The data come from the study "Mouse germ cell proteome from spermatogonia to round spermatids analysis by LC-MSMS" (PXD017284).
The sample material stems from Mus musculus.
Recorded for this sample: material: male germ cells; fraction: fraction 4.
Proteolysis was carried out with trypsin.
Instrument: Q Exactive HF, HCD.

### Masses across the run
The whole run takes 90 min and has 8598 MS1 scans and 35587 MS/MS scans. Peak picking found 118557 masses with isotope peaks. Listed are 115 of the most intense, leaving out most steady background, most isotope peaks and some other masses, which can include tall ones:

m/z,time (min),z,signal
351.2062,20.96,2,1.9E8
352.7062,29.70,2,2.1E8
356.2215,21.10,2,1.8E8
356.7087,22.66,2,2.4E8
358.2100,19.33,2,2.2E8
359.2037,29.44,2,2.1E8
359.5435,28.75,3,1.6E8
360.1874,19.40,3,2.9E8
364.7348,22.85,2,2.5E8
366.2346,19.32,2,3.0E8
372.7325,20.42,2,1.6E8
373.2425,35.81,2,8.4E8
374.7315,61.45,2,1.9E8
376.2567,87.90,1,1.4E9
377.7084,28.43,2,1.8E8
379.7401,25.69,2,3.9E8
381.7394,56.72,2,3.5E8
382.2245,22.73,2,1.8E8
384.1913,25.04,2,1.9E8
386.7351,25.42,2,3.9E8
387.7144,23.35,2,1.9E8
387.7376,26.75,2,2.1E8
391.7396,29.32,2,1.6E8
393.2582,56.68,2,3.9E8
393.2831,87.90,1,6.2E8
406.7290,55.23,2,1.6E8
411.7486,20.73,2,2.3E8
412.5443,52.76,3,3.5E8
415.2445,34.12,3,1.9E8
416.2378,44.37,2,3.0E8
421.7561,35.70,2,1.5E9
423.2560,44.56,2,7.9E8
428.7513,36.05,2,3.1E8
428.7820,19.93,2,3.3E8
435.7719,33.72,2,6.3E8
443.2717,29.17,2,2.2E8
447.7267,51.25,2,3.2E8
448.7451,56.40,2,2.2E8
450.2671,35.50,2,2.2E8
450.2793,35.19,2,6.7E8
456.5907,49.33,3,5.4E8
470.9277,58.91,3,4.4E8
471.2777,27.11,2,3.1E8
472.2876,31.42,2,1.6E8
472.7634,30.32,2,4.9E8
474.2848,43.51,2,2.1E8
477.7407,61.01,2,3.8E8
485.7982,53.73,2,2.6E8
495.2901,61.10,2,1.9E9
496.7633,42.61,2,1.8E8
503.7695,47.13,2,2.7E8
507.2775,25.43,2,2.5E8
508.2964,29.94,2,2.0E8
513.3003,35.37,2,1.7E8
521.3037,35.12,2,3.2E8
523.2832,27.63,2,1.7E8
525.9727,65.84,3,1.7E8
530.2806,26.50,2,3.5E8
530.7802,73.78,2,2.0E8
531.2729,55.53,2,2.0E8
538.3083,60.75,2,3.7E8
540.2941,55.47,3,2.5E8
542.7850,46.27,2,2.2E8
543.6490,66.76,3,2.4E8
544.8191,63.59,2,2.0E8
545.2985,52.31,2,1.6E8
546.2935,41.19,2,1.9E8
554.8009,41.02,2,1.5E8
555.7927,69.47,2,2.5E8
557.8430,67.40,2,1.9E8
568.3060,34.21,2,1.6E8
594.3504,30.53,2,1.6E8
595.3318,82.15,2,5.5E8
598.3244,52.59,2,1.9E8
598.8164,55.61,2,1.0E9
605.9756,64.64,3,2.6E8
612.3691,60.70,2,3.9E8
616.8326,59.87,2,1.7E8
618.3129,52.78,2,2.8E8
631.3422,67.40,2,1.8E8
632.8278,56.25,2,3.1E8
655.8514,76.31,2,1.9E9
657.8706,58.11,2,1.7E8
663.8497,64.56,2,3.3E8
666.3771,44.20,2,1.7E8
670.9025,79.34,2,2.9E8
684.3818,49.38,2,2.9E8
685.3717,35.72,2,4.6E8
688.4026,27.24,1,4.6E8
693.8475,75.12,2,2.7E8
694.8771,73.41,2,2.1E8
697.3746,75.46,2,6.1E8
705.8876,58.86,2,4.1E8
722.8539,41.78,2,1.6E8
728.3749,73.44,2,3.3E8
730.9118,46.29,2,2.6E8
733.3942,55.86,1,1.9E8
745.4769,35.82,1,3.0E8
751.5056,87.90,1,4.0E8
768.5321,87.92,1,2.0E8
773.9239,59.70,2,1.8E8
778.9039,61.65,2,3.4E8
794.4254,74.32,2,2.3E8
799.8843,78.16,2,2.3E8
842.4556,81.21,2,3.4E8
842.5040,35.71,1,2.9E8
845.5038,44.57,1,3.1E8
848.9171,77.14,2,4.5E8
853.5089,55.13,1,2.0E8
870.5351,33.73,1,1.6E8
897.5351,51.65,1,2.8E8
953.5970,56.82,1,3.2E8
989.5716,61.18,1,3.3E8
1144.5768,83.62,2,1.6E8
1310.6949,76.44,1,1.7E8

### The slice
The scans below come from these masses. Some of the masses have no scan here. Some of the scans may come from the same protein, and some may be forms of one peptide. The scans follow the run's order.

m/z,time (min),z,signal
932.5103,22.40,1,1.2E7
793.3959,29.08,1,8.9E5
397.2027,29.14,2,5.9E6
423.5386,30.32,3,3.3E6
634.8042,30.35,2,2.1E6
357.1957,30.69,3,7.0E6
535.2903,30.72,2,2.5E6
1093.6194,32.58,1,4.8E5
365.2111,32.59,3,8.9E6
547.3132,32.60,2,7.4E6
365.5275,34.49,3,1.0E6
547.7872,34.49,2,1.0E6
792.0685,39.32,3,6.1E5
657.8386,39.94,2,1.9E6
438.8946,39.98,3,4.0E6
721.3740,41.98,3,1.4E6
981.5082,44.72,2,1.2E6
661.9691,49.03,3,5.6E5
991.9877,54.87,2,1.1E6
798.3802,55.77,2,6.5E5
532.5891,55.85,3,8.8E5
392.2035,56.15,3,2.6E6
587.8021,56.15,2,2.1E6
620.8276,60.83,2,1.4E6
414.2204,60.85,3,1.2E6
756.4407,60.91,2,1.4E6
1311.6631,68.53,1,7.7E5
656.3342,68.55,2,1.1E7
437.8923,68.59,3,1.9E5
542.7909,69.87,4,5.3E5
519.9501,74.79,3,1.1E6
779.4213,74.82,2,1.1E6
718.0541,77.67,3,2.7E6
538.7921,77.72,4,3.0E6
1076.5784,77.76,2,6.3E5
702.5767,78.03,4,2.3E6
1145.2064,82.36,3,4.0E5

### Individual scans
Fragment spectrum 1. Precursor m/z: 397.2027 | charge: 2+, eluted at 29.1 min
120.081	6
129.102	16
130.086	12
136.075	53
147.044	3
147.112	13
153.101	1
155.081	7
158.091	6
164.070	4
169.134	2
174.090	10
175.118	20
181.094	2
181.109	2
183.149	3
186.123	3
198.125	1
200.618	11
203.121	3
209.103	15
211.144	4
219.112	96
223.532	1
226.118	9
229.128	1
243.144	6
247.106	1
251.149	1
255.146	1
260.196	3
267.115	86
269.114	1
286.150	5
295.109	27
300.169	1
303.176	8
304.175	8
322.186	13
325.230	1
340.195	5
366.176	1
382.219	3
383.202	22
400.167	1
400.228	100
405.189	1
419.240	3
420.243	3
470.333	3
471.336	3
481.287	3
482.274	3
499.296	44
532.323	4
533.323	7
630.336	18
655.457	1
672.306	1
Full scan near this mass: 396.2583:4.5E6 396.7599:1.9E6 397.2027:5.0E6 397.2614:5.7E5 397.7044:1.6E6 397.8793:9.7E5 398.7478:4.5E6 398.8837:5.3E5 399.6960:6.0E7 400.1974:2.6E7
Candidate sequences:
1) YMVPGAR [almost certain, 99%]
Assigned peaks:
| m/z | ion |
|---|---|
| 175.118 | y1+ |
| 303.176 | y3+ |
| 400.228 | y4+ |
| 200.618 | y4++ |
| 499.296 | y5+ |
| 630.336 | y6+ |
| 295.109 | b2+ |
| 158.091 | y1-NH3+ |
| 229.128 | y2-NH3+ |
| 286.150 | y3-NH3+ |
| 382.219 | y4-H2O+ |
| 383.202 | y4-NH3+ |
| 482.274 | y5-NH3+ |
| 267.115 | a2+ |
| 155.081 | PG internal |
| 226.118 | PGA internal |
| 136.075 | immonium Y |
Probable second peptide in the scan: HAIPIIK, charge 2, m/z 396.26; its peaks: y1+ 147.112, b2+ 209.103, y2+ 260.196, b3+ 322.186, b4+ 419.240, y4+ 470.333, b5+ 532.323

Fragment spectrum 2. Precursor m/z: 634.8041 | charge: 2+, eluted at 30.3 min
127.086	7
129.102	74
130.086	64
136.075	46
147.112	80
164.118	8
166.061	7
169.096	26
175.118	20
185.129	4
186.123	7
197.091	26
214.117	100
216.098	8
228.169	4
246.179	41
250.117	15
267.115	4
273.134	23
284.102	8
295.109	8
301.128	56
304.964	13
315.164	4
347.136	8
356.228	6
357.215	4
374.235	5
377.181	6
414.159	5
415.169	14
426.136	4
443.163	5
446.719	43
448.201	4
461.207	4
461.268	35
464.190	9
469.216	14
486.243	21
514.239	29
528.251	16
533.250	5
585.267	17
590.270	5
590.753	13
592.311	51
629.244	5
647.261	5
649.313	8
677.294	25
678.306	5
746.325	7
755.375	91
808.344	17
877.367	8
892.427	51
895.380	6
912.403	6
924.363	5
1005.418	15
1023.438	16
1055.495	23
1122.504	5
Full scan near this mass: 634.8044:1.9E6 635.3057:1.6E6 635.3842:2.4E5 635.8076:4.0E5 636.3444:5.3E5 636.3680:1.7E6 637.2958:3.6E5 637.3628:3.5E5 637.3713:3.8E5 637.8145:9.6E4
Candidate sequences:
1) VNYHYMSQVK [almost certain, 99%]
Assigned peaks:
| m/z | ion |
|---|---|
| 147.112 | y1+ |
| 246.179 | y2+ |
| 374.235 | y3+ |
| 461.268 | y4+ |
| 592.311 | y5+ |
| 755.375 | y6+ |
| 892.427 | y7+ |
| 446.719 | y7++ |
| 1055.495 | y8+ |
| 528.251 | y8++ |
| 585.267 | y9++ |
| 214.117 | b2+ |
| 377.181 | b3+ |
| 514.239 | b4+ |
| 677.294 | b5+ |
| 808.344 | b6+ |
| 895.380 | b7+ |
| 1023.438 | b8+ |
| 1122.504 | b9+ |
| 129.102 | y1-H2O+ |
| 130.086 | y1-NH3+ |
| 228.169 | y2-H2O+ |
| 356.228 | y3-H2O+ |
| 357.215 | y3-NH3+ |
| 197.091 | b2-NH3+ |
| 877.367 | b7-H2O+ |
| 1005.418 | b8-H2O+ |
| 186.123 | a2+ |
| 486.243 | a4+ |
| 216.098 | SQ internal |
| 267.115 | YM-CO internal |
| 273.134 | YH-CO internal |
| 295.109 | YM internal |
| 301.128 | YH internal |
| 315.164 | SQV internal |
| 347.136 | MSQ internal |
| 415.169 | NYH internal |
| 464.190 | YHY internal |
| 136.075 | immonium Y |

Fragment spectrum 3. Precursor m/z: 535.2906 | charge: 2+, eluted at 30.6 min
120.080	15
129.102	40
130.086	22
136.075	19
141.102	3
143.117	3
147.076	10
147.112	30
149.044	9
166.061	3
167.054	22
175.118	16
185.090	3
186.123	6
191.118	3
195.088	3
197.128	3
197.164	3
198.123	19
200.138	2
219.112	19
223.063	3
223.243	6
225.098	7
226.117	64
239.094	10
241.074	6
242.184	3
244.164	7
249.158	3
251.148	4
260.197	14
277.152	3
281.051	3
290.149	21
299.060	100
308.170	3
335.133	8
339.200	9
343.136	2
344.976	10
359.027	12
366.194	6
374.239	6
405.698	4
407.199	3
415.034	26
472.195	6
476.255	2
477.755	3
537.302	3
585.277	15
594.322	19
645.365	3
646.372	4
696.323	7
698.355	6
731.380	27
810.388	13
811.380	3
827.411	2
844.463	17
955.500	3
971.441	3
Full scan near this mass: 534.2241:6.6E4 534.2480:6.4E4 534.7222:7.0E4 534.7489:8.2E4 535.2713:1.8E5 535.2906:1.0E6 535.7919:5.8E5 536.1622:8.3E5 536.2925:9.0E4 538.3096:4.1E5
Candidate sequences:
1) PQIHGYNIK [almost certain, 99%]
Assigned peaks:
| m/z | ion |
|---|---|
| 147.112 | y1+ |
| 260.197 | y2+ |
| 374.239 | y3+ |
| 537.302 | y4+ |
| 594.322 | y5+ |
| 731.380 | y6+ |
| 366.194 | y6++ |
| 844.463 | y7+ |
| 226.117 | b2+ |
| 339.200 | b3+ |
| 476.255 | b4+ |
| 810.388 | b7+ |
| 405.698 | b7++ |
| 129.102 | y1-H2O+ |
| 130.086 | y1-NH3+ |
| 242.184 | y2-H2O+ |
| 955.500 | y8-NH3+ |
| 198.123 | a2+ |
| 308.170 | IHG internal |
| 335.133 | GYN internal |
| 472.195 | HGYN internal |
| 136.075 | immonium Y |

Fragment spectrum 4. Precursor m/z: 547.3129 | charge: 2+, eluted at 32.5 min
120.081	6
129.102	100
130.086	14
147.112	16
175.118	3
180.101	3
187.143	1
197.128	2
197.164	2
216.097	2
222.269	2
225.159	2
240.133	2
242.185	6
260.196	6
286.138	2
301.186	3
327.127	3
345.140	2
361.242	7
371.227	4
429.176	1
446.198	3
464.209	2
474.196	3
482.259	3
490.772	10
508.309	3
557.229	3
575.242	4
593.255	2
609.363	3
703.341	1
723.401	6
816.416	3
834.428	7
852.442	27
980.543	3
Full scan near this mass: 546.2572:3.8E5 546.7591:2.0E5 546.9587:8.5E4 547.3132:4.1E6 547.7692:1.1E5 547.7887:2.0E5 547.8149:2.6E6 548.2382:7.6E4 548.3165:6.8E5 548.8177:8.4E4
Candidate sequences:
1) LKENTFTIK [almost certain, 99%]
Assigned peaks:
| m/z | ion |
|---|---|
| 147.112 | y1+ |
| 260.196 | y2+ |
| 361.242 | y3+ |
| 508.309 | y4+ |
| 609.363 | y5+ |
| 723.401 | y6+ |
| 852.442 | y7+ |
| 980.543 | y8+ |
| 490.772 | y8++ |
| 242.185 | b2+ |
| 371.227 | b3+ |
| 834.428 | b7+ |
| 129.102 | y1-H2O+ |
| 130.086 | y1-NH3+ |
| 482.259 | y8-NH3++ |
| 225.159 | b2-NH3+ |
| 816.416 | b7-H2O+ |
| 216.097 | NT internal |
| 327.127 | ENT-H2O internal |
| 345.140 | ENT internal |
| 464.209 | NTFT internal |
| 120.081 | immonium F |

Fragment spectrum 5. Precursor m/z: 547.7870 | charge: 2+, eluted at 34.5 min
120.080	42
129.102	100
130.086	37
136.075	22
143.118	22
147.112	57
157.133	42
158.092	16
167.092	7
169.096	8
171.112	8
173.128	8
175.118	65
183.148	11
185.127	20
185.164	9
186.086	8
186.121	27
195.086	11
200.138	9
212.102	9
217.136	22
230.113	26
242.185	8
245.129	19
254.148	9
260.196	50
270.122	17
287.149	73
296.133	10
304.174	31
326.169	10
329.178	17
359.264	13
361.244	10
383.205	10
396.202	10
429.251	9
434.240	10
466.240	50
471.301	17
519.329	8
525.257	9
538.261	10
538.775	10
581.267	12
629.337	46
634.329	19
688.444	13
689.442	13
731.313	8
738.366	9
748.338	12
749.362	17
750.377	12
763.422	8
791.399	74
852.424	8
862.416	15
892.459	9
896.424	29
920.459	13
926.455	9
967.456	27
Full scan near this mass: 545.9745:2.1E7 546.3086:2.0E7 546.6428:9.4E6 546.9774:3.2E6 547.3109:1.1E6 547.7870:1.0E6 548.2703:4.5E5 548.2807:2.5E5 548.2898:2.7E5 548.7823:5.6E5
Candidate sequences:
1) FRPLDYQR [highly likely, 95%]
Assigned peaks:
| m/z | ion |
|---|---|
| 175.118 | y1+ |
| 466.240 | y3+ |
| 581.267 | y4+ |
| 791.399 | y6+ |
| 396.202 | y6++ |
| 304.174 | b2+ |
| 629.337 | b5+ |
| 920.459 | b7+ |
| 158.092 | y1-NH3+ |
| 287.149 | b2-NH3+ |
| 892.459 | a7+ |
| 538.775 | prec-H2O++ |
| 326.169 | PLD internal |
| 120.080 | immonium F |
| 136.075 | immonium Y |

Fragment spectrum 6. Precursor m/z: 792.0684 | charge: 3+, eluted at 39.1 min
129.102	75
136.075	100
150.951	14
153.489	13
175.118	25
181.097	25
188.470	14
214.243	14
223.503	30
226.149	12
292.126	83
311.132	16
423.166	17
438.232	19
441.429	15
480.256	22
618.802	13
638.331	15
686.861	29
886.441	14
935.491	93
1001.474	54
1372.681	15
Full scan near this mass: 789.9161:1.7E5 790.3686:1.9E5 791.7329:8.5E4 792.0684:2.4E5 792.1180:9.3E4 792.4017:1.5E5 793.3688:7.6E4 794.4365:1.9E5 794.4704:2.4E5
Candidate sequences:
1) YQMVVHKDPPDKPTVSQFTR isolated at M+1 [highly likely, 90%]
Assigned peaks:
| m/z | ion |
|---|---|
| 175.118 | y1+ |
| 638.331 | y5+ |
| 935.491 | y8+ |
| 686.861 | y12++ |
| 292.126 | b2+ |
| 423.166 | b3+ |
| 886.441 | b7+ |
| 1001.474 | b8+ |
| 438.232 | KDPP internal |
| 480.256 | VHKD internal |
| 136.075 | immonium Y |

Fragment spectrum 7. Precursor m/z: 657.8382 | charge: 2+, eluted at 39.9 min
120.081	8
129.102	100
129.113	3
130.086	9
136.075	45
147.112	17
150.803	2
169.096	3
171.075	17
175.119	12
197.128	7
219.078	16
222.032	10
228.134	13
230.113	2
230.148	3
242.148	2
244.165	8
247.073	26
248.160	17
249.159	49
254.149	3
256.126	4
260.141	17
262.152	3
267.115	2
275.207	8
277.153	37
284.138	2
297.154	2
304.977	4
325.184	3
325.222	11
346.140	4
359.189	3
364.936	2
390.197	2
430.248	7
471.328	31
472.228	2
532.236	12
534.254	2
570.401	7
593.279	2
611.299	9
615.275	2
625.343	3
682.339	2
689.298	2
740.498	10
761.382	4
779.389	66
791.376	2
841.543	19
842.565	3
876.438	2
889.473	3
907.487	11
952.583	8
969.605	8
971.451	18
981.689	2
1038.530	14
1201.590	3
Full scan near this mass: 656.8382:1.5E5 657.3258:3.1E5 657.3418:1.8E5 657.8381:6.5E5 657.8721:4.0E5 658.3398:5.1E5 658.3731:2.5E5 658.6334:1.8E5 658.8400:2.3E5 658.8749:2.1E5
Candidate sequences:
1) LYMKPASFETK [almost certain, 99%]
Assigned peaks:
| m/z | ion |
|---|---|
| 147.112 | y1+ |
| 248.160 | y2+ |
| 611.299 | y5+ |
| 682.339 | y6+ |
| 779.389 | y7+ |
| 390.197 | y7++ |
| 907.487 | y8+ |
| 1038.530 | y9+ |
| 1201.590 | y10+ |
| 277.153 | b2+ |
| 129.102 | y1-H2O+ |
| 130.086 | y1-NH3+ |
| 230.148 | y2-H2O+ |
| 359.189 | y3-H2O+ |
| 297.154 | y5-H2O++ |
| 761.382 | y7-H2O+ |
| 889.473 | y8-H2O+ |
| 249.159 | a2+ |
| 169.096 | PA internal |
| 256.126 | PAS internal |
| 260.141 | MK internal |
| 532.236 | PASFE internal |
| 120.081 | immonium F |
| 136.075 | immonium Y |

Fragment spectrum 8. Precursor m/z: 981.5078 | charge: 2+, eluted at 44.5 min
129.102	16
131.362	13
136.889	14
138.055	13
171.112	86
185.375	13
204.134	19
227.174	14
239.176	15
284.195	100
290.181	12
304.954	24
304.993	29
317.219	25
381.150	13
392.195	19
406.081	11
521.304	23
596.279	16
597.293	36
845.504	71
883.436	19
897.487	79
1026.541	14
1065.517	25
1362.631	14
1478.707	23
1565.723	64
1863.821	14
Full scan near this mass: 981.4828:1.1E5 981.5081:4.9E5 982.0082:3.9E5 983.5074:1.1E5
Candidate sequences:
1) VALLSGGGSGHEPAHAGFIGK [highly likely, 90%]
Assigned peaks:
| m/z | ion |
|---|---|
| 204.134 | y2+ |
| 317.219 | y3+ |
| 521.304 | y5+ |
| 897.487 | y9+ |
| 1026.541 | y10+ |
| 1478.707 | y16+ |
| 1565.723 | y17+ |
| 171.112 | b2+ |
| 284.195 | b3+ |
| 1065.517 | b12+ |
| 129.102 | y1-H2O+ |
| 227.174 | LL internal |

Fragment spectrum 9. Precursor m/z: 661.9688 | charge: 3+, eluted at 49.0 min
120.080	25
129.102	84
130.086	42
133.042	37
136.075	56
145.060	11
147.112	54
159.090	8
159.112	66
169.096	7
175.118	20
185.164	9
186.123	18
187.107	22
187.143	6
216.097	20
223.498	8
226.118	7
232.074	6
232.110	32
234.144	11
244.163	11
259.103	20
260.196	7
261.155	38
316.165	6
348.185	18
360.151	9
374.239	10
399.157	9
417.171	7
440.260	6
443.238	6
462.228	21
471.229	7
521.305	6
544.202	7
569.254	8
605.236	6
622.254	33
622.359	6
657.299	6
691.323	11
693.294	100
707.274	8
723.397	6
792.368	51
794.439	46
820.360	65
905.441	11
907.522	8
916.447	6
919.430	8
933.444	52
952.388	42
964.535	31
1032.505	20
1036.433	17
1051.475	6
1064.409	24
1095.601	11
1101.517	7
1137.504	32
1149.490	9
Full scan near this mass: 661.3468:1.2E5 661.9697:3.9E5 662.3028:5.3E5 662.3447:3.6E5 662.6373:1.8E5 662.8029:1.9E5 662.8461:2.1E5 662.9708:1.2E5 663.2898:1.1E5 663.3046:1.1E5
Candidate sequences:
1) LYGHGYEIVC(cam)VAC(cam)NNSK [almost certain, 99%]
Assigned peaks:
| m/z | ion |
|---|---|
| 147.112 | y1+ |
| 234.144 | y2+ |
| 348.185 | y3+ |
| 462.228 | y4+ |
| 622.254 | y5+ |
| 693.294 | y6+ |
| 792.368 | y7+ |
| 952.388 | y8+ |
| 1051.475 | y9+ |
| 471.229 | b4+ |
| 691.323 | b6+ |
| 820.360 | b7+ |
| 933.444 | b8+ |
| 1032.505 | b9+ |
| 129.102 | y1-H2O+ |
| 130.086 | y1-NH3+ |
| 605.236 | y5-NH3+ |
| 316.165 | b3-H2O+ |
| 443.238 | a4+ |
| 905.441 | a8+ |
| 232.074 | AC(cam) internal |
| 133.042 | immonium C(cam) |
| 136.075 | immonium Y |
Probable second peptide in the scan: SGNTGIATTFINK, charge 2, m/z 662.34; its peaks: b2+ 145.060, b3+ 259.103, y2+ 261.155, b4+ 360.151, y3+ 374.239, b5+ 417.171, y4+ 521.305, y6+ 723.397, y7+ 794.439, y8+ 907.522, y9+ 964.535

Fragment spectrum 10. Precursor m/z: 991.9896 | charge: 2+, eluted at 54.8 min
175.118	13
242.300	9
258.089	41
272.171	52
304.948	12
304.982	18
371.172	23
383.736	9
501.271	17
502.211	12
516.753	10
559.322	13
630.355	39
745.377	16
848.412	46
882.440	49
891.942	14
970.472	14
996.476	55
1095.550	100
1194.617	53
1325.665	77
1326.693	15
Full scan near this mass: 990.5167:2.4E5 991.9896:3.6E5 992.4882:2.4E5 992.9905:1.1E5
Candidate sequences:
1) LSSPC(cam)IMVVNHDASSIPR [almost certain, 99%]
Assigned peaks:
| m/z | ion |
|---|---|
| 175.118 | y1+ |
| 272.171 | y2+ |
| 559.322 | y5+ |
| 630.355 | y6+ |
| 745.377 | y7+ |
| 882.440 | y8+ |
| 996.476 | y9+ |
| 1095.550 | y10+ |
| 1194.617 | y11+ |
| 1325.665 | y12+ |
| 848.412 | y15++ |
| 891.942 | y16++ |
| 258.089 | PC(cam) internal |
| 371.172 | PC(cam)I internal |
| 502.211 | PC(cam)IM internal |

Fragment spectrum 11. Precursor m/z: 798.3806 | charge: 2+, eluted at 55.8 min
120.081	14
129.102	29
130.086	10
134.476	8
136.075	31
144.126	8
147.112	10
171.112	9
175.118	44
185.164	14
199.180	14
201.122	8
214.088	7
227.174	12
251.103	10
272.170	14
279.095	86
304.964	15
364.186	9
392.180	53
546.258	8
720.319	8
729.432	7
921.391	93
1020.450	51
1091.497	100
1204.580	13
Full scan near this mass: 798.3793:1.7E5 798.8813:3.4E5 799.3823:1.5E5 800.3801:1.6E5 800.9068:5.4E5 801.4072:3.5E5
Candidate sequences:
1) YDLIAVSNHYGGMR [almost certain, 99%]
Assigned peaks:
| m/z | ion |
|---|---|
| 175.118 | y1+ |
| 720.319 | y6+ |
| 921.391 | y8+ |
| 1020.450 | y9+ |
| 1091.497 | y10+ |
| 1204.580 | y11+ |
| 279.095 | b2+ |
| 392.180 | b3+ |
| 251.103 | a2+ |
| 364.186 | a3+ |
| 171.112 | AV internal |
| 199.180 | LI-CO internal |
| 227.174 | LI internal |
| 136.075 | immonium Y |

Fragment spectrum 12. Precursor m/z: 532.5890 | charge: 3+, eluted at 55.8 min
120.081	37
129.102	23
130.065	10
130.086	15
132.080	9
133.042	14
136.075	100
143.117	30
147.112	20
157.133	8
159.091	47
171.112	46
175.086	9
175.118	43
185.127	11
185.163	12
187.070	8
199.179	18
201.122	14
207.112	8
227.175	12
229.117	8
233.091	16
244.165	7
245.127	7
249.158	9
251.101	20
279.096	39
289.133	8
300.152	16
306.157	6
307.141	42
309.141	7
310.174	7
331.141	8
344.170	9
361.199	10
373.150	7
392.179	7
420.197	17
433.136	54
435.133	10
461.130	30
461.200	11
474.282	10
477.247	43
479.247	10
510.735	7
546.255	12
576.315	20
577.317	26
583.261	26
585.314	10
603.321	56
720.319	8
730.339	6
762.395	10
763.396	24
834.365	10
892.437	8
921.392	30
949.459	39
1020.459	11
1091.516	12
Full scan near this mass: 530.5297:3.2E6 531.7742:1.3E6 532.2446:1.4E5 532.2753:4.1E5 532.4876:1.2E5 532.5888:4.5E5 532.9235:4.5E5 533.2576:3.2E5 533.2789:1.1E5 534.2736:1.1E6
The same neutral mass as scan 11, at another charge and at about the same time. The peaks in common include that scan's b2+, b3+, y1+, y6+, y8+ and y9+.
Candidate sequences:
1) YDLIAVSNHYGGMR [almost certain, 99%]
Assigned peaks:
| m/z | ion |
|---|---|
| 175.118 | y1+ |
| 306.157 | y2+ |
| 420.197 | y4+ |
| 583.261 | y5+ |
| 720.319 | y6+ |
| 834.365 | y7+ |
| 921.392 | y8+ |
| 461.200 | y8++ |
| 1020.459 | y9+ |
| 510.735 | y9++ |
| 546.255 | y10++ |
| 279.096 | b2+ |
| 392.179 | b3+ |
| 762.395 | b7+ |
| 289.133 | y2-NH3+ |
| 251.101 | a2+ |
| 136.075 | immonium Y |

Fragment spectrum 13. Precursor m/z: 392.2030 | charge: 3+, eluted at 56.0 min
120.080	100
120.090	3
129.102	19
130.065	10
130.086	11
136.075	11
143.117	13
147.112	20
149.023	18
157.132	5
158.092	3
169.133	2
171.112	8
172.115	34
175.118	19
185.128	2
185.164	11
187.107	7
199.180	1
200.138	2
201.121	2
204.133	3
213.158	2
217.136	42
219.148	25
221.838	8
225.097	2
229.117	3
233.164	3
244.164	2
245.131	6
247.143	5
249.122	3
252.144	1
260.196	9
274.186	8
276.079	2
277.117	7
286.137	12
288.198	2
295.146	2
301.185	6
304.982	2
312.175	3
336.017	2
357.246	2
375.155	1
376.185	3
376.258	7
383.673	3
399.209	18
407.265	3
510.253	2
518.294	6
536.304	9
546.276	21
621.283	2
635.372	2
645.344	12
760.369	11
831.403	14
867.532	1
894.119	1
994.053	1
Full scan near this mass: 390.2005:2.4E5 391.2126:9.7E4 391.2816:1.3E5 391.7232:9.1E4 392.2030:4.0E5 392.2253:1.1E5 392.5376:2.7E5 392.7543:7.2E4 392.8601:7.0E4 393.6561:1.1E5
Candidate sequences:
1) MIVADVFSHR [almost certain, 99%]
Assigned peaks:
| m/z | ion |
|---|---|
| 175.118 | y1+ |
| 312.175 | y2+ |
| 399.209 | y3+ |
| 546.276 | y4+ |
| 645.344 | y5+ |
| 760.369 | y6+ |
| 831.403 | y7+ |
| 245.131 | b2+ |
| 158.092 | y1-NH3+ |
| 295.146 | y2-NH3+ |
| 217.136 | a2+ |
| 143.117 | VA-CO internal |
| 171.112 | VA internal |
| 185.164 | IV-CO internal |
| 213.158 | IV internal |
| 219.148 | VF-CO internal |
| 225.097 | SH internal |
| 247.143 | VF internal |
| 286.137 | VAD internal |
| 120.080 | immonium F |

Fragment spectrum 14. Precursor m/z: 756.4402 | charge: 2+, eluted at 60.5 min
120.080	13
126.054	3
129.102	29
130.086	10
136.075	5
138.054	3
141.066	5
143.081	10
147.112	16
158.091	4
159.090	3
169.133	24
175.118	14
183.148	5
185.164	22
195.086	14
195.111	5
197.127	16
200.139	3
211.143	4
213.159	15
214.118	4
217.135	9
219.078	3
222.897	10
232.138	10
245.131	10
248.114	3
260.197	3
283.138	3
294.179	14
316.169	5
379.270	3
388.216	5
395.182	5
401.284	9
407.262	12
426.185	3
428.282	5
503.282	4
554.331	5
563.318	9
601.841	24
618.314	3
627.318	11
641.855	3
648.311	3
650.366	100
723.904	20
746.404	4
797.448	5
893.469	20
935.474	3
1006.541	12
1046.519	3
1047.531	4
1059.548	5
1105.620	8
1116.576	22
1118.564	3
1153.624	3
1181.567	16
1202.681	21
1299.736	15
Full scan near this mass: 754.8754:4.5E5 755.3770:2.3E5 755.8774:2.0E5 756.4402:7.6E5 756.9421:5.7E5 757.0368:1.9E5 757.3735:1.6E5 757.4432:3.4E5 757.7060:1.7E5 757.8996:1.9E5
Candidate sequences:
1) VLPPVIFKDENLK [almost certain, 99%]
Assigned peaks:
| m/z | ion |
|---|---|
| 147.112 | y1+ |
| 260.197 | y2+ |
| 503.282 | y4+ |
| 618.314 | y5+ |
| 746.404 | y6+ |
| 893.469 | y7+ |
| 1006.541 | y8+ |
| 1105.620 | y9+ |
| 1202.681 | y10+ |
| 601.841 | y10++ |
| 1299.736 | y11+ |
| 650.366 | y11++ |
| 213.159 | b2+ |
| 407.262 | b4+ |
| 129.102 | y1-H2O+ |
| 130.086 | y1-NH3+ |
| 641.855 | y11-NH3++ |
| 185.164 | a2+ |
| 379.270 | a4+ |
| 169.133 | PV-CO internal |
| 183.148 | LP-CO internal |
| 195.111 | PP internal |
| 197.127 | PV internal |
| 211.143 | LP internal |
| 294.179 | PPV internal |
| 554.331 | PPVIF internal |
| 120.080 | immonium F |

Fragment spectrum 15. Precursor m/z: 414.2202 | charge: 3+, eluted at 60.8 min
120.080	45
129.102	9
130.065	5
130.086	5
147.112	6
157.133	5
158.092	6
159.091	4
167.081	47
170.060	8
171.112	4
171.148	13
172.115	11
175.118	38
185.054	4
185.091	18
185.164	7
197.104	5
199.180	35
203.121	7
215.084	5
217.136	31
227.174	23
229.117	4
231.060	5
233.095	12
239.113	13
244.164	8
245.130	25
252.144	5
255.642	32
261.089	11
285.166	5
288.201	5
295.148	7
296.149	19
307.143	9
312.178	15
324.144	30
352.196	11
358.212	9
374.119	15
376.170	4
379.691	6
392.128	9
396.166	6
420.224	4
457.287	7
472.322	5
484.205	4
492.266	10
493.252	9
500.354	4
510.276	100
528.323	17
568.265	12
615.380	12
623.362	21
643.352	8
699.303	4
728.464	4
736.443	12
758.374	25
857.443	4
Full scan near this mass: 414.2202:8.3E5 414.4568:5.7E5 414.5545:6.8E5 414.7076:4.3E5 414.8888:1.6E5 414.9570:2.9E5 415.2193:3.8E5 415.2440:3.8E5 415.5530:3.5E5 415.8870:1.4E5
Candidate sequences:
1) EMMLLLPTHR [almost certain, 99%]
Assigned peaks:
| m/z | ion |
|---|---|
| 175.118 | y1+ |
| 312.178 | y2+ |
| 510.276 | y4+ |
| 255.642 | y4++ |
| 623.362 | y5+ |
| 736.443 | y6+ |
| 261.089 | b2+ |
| 392.128 | b3+ |
| 158.092 | y1-NH3+ |
| 295.148 | y2-NH3+ |
| 492.266 | y4-H2O+ |
| 493.252 | y4-NH3+ |
| 374.119 | b3-H2O+ |
| 233.095 | a2+ |
| 358.212 | MLL internal |
| 376.170 | MML internal |

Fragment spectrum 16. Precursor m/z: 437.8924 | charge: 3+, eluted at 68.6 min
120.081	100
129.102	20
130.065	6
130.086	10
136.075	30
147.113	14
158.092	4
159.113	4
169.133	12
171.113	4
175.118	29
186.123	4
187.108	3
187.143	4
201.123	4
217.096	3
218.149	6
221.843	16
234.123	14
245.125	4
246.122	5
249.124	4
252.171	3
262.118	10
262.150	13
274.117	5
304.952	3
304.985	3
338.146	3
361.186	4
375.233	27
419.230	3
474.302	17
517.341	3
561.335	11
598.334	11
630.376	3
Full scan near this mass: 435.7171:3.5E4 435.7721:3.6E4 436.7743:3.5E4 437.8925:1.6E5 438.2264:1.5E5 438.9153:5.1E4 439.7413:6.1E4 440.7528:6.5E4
Candidate sequences:
1) NFVENFSVISR [almost certain, 99%]
Assigned peaks:
| m/z | ion |
|---|---|
| 175.118 | y1+ |
| 262.150 | y2+ |
| 375.233 | y3+ |
| 474.302 | y4+ |
| 561.335 | y5+ |
| 262.118 | b2+ |
| 361.186 | b3+ |
| 158.092 | y1-NH3+ |
| 245.125 | y2-NH3+ |
| 234.123 | a2+ |
| 159.113 | SV-CO internal |
| 187.108 | SV internal |
| 201.123 | IS internal |
| 120.081 | immonium F |

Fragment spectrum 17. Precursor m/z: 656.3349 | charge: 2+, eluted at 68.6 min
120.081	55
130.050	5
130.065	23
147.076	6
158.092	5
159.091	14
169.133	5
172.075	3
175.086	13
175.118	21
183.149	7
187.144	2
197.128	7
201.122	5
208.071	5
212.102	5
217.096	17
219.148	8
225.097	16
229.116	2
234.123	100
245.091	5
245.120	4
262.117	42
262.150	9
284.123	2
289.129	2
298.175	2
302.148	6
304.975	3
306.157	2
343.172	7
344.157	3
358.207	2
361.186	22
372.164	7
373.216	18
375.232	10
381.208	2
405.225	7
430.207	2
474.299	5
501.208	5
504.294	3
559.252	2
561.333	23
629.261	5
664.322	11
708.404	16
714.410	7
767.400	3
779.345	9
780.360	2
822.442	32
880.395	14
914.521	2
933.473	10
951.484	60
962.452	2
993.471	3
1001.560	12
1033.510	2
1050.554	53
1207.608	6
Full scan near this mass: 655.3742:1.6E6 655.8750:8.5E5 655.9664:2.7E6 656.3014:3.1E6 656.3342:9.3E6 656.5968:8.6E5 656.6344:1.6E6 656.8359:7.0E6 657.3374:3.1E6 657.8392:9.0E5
Same neutral mass as scan 16, at another charge and at about the same time. Recurring here: scan 16's b2+, b3+, y1+, y2+, y3+, y4+ and y5+.
Candidate sequences:
1) NFVENFSVISR [almost certain, 99%]
Assigned peaks:
| m/z | ion |
|---|---|
| 175.118 | y1+ |
| 262.150 | y2+ |
| 375.232 | y3+ |
| 474.299 | y4+ |
| 561.333 | y5+ |
| 708.404 | y6+ |
| 822.442 | y7+ |
| 951.484 | y8+ |
| 1050.554 | y9+ |
| 262.117 | b2+ |
| 361.186 | b3+ |
| 158.092 | y1-NH3+ |
| 245.120 | y2-NH3+ |
| 358.207 | y3-NH3+ |
| 933.473 | y8-H2O+ |
| 245.091 | b2-NH3+ |
| 343.172 | b3-H2O+ |
| 344.157 | b3-NH3+ |
| 234.123 | a2+ |
| 201.122 | IS internal |
| 229.116 | VE internal |
| 120.081 | immonium F |

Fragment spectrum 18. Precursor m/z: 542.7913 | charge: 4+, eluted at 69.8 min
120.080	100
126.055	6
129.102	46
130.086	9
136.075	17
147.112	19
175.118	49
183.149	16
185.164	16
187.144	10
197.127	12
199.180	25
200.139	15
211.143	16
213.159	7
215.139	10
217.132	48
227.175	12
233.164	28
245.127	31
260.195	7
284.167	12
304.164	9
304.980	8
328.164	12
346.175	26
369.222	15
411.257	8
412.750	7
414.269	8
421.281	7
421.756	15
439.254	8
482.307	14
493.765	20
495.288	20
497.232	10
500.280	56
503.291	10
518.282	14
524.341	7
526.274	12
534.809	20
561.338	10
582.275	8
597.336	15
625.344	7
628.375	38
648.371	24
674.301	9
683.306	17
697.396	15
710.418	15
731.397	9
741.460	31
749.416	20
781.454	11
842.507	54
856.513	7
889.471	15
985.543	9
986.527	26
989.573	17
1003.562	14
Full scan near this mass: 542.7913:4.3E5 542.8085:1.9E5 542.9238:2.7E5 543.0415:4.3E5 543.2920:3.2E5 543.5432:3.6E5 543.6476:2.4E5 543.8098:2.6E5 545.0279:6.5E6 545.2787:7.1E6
Candidate sequences:
1) QEAVSM(ox)IPPLLLNVEPHHK [about even, 60%]
Assigned peaks:
| m/z | ion |
|---|---|
| 147.112 | y1+ |
| 284.167 | y2+ |
| 518.282 | y4+ |
| 697.396 | y12++ |
| 129.102 | y1-H2O+ |
| 130.086 | y1-NH3+ |
| 534.809 | y9-H2O++ |
| 497.232 | b5-H2O+ |
Probable second peptide in the scan: VGFALDLPPR, charge 2, m/z 542.81; its peaks: y1+ 175.118, b3+ 304.164, y3+ 369.222, y4+ 482.307, y5+ 597.336, y6+ 710.418, y7+ 781.454, y9+ 985.543

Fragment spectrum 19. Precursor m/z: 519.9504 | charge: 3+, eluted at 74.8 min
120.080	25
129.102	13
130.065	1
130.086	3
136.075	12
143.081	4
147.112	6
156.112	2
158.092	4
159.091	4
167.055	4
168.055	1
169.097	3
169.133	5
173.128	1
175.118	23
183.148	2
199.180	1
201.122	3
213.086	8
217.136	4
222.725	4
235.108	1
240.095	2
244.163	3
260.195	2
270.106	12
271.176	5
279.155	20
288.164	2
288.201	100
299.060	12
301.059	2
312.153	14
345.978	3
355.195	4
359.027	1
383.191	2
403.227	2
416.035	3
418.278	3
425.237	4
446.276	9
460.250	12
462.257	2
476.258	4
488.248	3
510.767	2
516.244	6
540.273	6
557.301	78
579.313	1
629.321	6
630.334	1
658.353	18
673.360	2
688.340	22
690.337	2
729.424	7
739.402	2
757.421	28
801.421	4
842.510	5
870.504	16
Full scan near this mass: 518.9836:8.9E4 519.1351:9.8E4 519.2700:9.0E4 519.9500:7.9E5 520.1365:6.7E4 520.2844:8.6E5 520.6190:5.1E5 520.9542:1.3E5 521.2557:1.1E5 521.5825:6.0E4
Candidate sequences:
1) KLGFPDVIMPGDIR [almost certain, 99%]
Assigned peaks:
| m/z | ion |
|---|---|
| 175.118 | y1+ |
| 288.201 | y2+ |
| 403.227 | y3+ |
| 460.250 | y4+ |
| 557.301 | y5+ |
| 279.155 | y5++ |
| 688.340 | y6+ |
| 801.421 | y7+ |
| 446.276 | b4+ |
| 658.353 | b6+ |
| 757.421 | b7+ |
| 870.504 | b8+ |
| 158.092 | y1-NH3+ |
| 271.176 | y2-NH3+ |
| 540.273 | y5-NH3+ |
| 418.278 | a4+ |
| 729.424 | a7+ |
| 842.510 | a8+ |
| 213.086 | PD internal |
| 270.106 | PGD internal |
| 312.153 | PDV internal |
| 383.191 | PGDI internal |
| 425.237 | PDVI internal |
| 120.080 | immonium F |

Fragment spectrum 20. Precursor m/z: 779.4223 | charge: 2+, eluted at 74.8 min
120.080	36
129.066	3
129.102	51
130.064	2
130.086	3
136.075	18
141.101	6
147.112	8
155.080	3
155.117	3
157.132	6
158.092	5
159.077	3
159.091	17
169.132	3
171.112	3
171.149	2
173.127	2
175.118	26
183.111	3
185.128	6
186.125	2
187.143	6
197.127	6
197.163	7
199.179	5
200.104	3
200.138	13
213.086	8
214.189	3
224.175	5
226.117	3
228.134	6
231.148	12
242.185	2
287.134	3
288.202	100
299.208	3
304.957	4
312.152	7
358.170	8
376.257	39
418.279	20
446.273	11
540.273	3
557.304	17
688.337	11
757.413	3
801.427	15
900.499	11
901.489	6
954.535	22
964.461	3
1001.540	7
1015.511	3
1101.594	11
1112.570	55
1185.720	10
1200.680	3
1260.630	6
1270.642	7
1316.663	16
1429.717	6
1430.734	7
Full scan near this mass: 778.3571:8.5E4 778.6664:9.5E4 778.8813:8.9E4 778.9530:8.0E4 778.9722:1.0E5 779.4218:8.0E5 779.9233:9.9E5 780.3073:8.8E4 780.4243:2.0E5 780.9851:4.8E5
Same neutral mass as scan 19, at another charge and at about the same time. Recurring here: that scan's b4+, b7+, y1+, y2+, y5+, y6+ and y7+.
Candidate sequences:
1) KLGFPDVIMPGDIR [almost certain, 99%]
Assigned peaks:
| m/z | ion |
|---|---|
| 175.118 | y1+ |
| 288.202 | y2+ |
| 557.304 | y5+ |
| 688.337 | y6+ |
| 801.427 | y7+ |
| 900.499 | y8+ |
| 1015.511 | y9+ |
| 1112.570 | y10+ |
| 1316.663 | y12+ |
| 1429.717 | y13+ |
| 242.185 | b2+ |
| 299.208 | b3+ |
| 446.273 | b4+ |
| 757.413 | b7+ |
| 1001.540 | b9+ |
| 1270.642 | b12+ |
| 158.092 | y1-NH3+ |
| 540.273 | y5-NH3+ |
| 224.175 | b2-H2O+ |
| 214.189 | a2+ |
| 418.279 | a4+ |
| 155.080 | PG internal |
| 171.112 | LG internal |
| 213.086 | PD internal |
| 312.152 | PDV internal |
| 120.080 | immonium F |

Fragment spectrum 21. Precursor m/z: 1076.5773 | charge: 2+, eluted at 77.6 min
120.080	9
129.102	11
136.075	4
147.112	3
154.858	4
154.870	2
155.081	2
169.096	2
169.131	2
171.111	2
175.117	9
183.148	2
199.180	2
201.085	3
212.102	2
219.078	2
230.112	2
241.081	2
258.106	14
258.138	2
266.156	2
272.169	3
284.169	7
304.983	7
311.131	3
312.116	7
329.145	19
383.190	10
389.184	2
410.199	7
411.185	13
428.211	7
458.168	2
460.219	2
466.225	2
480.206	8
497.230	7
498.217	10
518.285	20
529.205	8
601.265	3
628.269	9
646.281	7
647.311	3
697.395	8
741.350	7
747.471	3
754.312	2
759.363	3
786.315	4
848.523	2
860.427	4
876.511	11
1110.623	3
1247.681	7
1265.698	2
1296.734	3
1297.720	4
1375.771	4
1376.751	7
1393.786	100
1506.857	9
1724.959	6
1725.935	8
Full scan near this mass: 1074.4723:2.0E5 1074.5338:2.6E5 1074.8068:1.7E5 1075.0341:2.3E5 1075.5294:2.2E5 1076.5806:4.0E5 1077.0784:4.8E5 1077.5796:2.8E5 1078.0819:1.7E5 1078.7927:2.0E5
Candidate sequences:
1) QEAVSMIPPLLLNVEPHHK [almost certain, 99%]
Assigned peaks:
| m/z | ion |
|---|---|
| 147.112 | y1+ |
| 284.169 | y2+ |
| 518.285 | y4+ |
| 860.427 | y7+ |
| 1296.734 | y11+ |
| 1393.786 | y12+ |
| 697.395 | y12++ |
| 1506.857 | y13+ |
| 258.106 | b2+ |
| 329.145 | b3+ |
| 428.211 | b4+ |
| 646.281 | b6+ |
| 759.363 | b7+ |
| 129.102 | y1-H2O+ |
| 266.156 | y2-H2O+ |
| 1375.771 | y12-H2O+ |
| 1376.751 | y12-NH3+ |
| 241.081 | b2-NH3+ |
| 311.131 | b3-H2O+ |
| 312.116 | b3-NH3+ |
| 410.199 | b4-H2O+ |
| 411.185 | b4-NH3+ |
| 497.230 | b5-H2O+ |
| 498.217 | b5-NH3+ |
| 628.269 | b6-H2O+ |
| 741.350 | b7-H2O+ |
| 230.112 | a2+ |
| 171.111 | AV internal |
| 201.085 | EA internal |
| 219.078 | SM internal |
| 389.184 | AVSM internal |

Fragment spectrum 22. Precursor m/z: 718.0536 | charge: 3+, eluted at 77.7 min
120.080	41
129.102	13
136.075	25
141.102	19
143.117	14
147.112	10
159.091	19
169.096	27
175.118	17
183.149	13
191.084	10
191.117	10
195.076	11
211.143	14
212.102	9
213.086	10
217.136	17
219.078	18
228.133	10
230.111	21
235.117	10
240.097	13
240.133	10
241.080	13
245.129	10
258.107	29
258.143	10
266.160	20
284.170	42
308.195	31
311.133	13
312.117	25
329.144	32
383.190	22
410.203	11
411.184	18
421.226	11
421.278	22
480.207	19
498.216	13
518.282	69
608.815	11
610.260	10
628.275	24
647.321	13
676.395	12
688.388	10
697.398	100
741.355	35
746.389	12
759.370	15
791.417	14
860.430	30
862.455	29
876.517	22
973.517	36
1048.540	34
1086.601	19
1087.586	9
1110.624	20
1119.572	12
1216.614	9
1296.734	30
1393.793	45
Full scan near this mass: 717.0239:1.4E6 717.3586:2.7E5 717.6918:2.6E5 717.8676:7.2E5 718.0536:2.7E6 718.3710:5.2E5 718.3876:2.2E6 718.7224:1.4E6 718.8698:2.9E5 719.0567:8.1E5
Same neutral mass as scan 21, at another charge and at about the same time. The peaks in common include scan 21's b7+, y1+, y2+, y4+, y7+, y11+, y12+ and y12++.
Candidate sequences:
1) QEAVSMIPPLLLNVEPHHK [almost certain, 99%]
Assigned peaks:
| m/z | ion |
|---|---|
| 147.112 | y1+ |
| 284.170 | y2+ |
| 421.226 | y3+ |
| 518.282 | y4+ |
| 647.321 | y5+ |
| 746.389 | y6+ |
| 860.430 | y7+ |
| 973.517 | y8+ |
| 1086.601 | y9+ |
| 1296.734 | y11+ |
| 1393.793 | y12+ |
| 697.398 | y12++ |
| 258.107 | b2+ |
| 329.144 | b3+ |
| 759.370 | b7+ |
| 129.102 | y1-H2O+ |
| 266.160 | y2-H2O+ |
| 688.388 | y12-H2O++ |
| 240.097 | b2-H2O+ |
| 241.080 | b2-NH3+ |
| 311.133 | b3-H2O+ |
| 312.117 | b3-NH3+ |
| 410.203 | b4-H2O+ |
| 411.184 | b4-NH3+ |
| 498.216 | b5-NH3+ |
| 628.275 | b6-H2O+ |
| 741.355 | b7-H2O+ |
| 1048.540 | b10-H2O+ |
| 230.111 | a2+ |
| 183.149 | IP-CO internal |
| 191.084 | SM-CO internal |
| 211.143 | IP internal |
| 217.136 | MI-CO internal |
| 219.078 | SM internal |
| 228.133 | LN internal |
| 235.117 | PH internal |
| 240.133 | AVS-H2O internal |
| 245.129 | MI internal |
| 258.143 | AVS internal |
| 308.195 | IPP internal |
| 421.278 | IPPL internal |

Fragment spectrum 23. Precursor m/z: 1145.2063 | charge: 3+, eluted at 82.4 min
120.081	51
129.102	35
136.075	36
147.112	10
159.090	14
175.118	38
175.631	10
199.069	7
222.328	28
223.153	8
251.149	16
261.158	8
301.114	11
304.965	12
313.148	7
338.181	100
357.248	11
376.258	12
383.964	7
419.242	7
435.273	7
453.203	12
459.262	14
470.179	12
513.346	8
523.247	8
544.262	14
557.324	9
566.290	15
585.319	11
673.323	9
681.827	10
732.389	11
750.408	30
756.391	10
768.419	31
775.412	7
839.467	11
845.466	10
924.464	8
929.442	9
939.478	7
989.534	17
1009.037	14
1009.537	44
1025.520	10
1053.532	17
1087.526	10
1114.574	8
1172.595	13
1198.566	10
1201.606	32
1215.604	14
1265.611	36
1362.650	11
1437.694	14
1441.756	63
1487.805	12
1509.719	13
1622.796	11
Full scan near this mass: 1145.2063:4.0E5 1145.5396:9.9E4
Candidate sequences:
1) HILANFNNYQFFIGENMNPDGM(ox)VALLDYR isolated at M+1 [highly likely, 95%]
Assigned peaks:
| m/z | ion |
|---|---|
| 175.118 | y1+ |
| 338.181 | y2+ |
| 453.203 | y3+ |
| 566.290 | y4+ |
| 750.408 | y6+ |
| 1053.532 | y9+ |
| 1265.611 | y11+ |
| 251.149 | b2+ |
| 435.273 | b4+ |
| 924.464 | b8+ |
| 1087.526 | b9+ |
| 544.262 | b9++ |
| 1362.650 | b11+ |
| 681.827 | b11++ |
| 1509.719 | b12+ |
| 1622.796 | b13+ |
| 989.534 | y9-CH4SO+ |
| 1201.606 | y11-CH4SO+ |
| 1198.566 | b10-NH3+ |
| 673.323 | b11-NH3++ |
| 223.153 | a2+ |
| 261.158 | FI internal |
| 301.114 | GEN internal |
| 120.081 | immonium F |
| 136.075 | immonium Y |

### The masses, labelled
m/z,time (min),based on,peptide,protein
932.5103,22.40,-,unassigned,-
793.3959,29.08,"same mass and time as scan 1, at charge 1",YMVPGAR,Hectd1
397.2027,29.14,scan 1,YMVPGAR,Hectd1
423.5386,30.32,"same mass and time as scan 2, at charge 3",VNYHYMSQVK,Birc6
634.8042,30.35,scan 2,VNYHYMSQVK,Birc6
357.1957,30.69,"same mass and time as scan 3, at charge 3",PQIHGYNIK,Elp2
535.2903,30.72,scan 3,PQIHGYNIK,Elp2
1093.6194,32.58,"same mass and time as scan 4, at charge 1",LKENTFTIK,Elp2
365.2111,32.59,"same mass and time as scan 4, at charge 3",LKENTFTIK,Elp2
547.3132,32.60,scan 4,LKENTFTIK,Elp2
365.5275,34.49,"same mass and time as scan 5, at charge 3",FRPLDYQR,Thtpa
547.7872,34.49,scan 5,FRPLDYQR,Thtpa
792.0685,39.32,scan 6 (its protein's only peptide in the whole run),YQMVVHKDPPDKPTVSQFTR isolated at M+1,Ate1 (rests on one peptide)
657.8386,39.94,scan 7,LYMKPASFETK,Elp2
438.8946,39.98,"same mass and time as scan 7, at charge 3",LYMKPASFETK,Elp2
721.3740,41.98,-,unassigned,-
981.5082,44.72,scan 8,VALLSGGGSGHEPAHAGFIGK,Tkfc
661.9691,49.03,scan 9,LYGHGYEIVC(cam)VAC(cam)NNSK,Elp2
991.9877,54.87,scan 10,LSSPC(cam)IMVVNHDASSIPR,Nsun2
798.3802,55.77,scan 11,YDLIAVSNHYGGMR,Usp11
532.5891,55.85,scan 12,YDLIAVSNHYGGMR,Usp11
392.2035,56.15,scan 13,MIVADVFSHR,Usp11
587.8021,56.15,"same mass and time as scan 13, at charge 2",MIVADVFSHR,Usp11
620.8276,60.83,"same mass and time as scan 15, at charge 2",EMMLLLPTHR,Dock3
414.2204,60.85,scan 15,EMMLLLPTHR,Dock3
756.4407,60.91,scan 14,VLPPVIFKDENLK,Mrps22
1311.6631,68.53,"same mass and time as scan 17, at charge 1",NFVENFSVISR,Elp2
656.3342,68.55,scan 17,NFVENFSVISR,Elp2
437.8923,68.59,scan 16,NFVENFSVISR,Elp2
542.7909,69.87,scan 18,QEAVSM(ox)IPPLLLNVEPHHK (uncertain),"Nsun2, if the peptide is right"
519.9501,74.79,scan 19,KLGFPDVIMPGDIR,Dock3
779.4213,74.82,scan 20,KLGFPDVIMPGDIR,Dock3
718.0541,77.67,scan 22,QEAVSMIPPLLLNVEPHHK,Nsun2
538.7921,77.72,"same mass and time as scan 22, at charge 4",QEAVSMIPPLLLNVEPHHK,Nsun2
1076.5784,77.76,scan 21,QEAVSMIPPLLLNVEPHHK,Nsun2
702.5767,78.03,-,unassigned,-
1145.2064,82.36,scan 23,HILANFNNYQFFIGENMNPDGM(ox)VALLDYR isolated at M+1,Tpt1

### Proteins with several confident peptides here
- Scans 3, 4, 7, 9, 16 and 17: 5 peptides of Elongator complex protein 2 (Elp2, Q91WG4). These scans cover residues 238-248, 254-262, 436-444, 471-481 and 563-579 of its 831 residues.
- Scans 10, 21 and 22: 2 peptides of RNA cytosine C(5)-methyltransferase NSUN2 (Nsun2, Q1HFZ0). These scans cover residues 161-179 and 231-248 of its 757 residues. Scan 18 may belong here too.
- Scans 11, 12 and 13: 2 peptides of Ubiquitin carboxyl-terminal hydrolase 11 (Usp11, Q99K46). These scans cover residues 488-497 and 831-844 of its 921 residues.
- Scans 15, 19 and 20: 2 peptides of Dedicator of cytokinesis protein 3 (Dock3, Q8CIQ7). These scans cover residues 408-421 and 1775-1784 of its 2027 residues.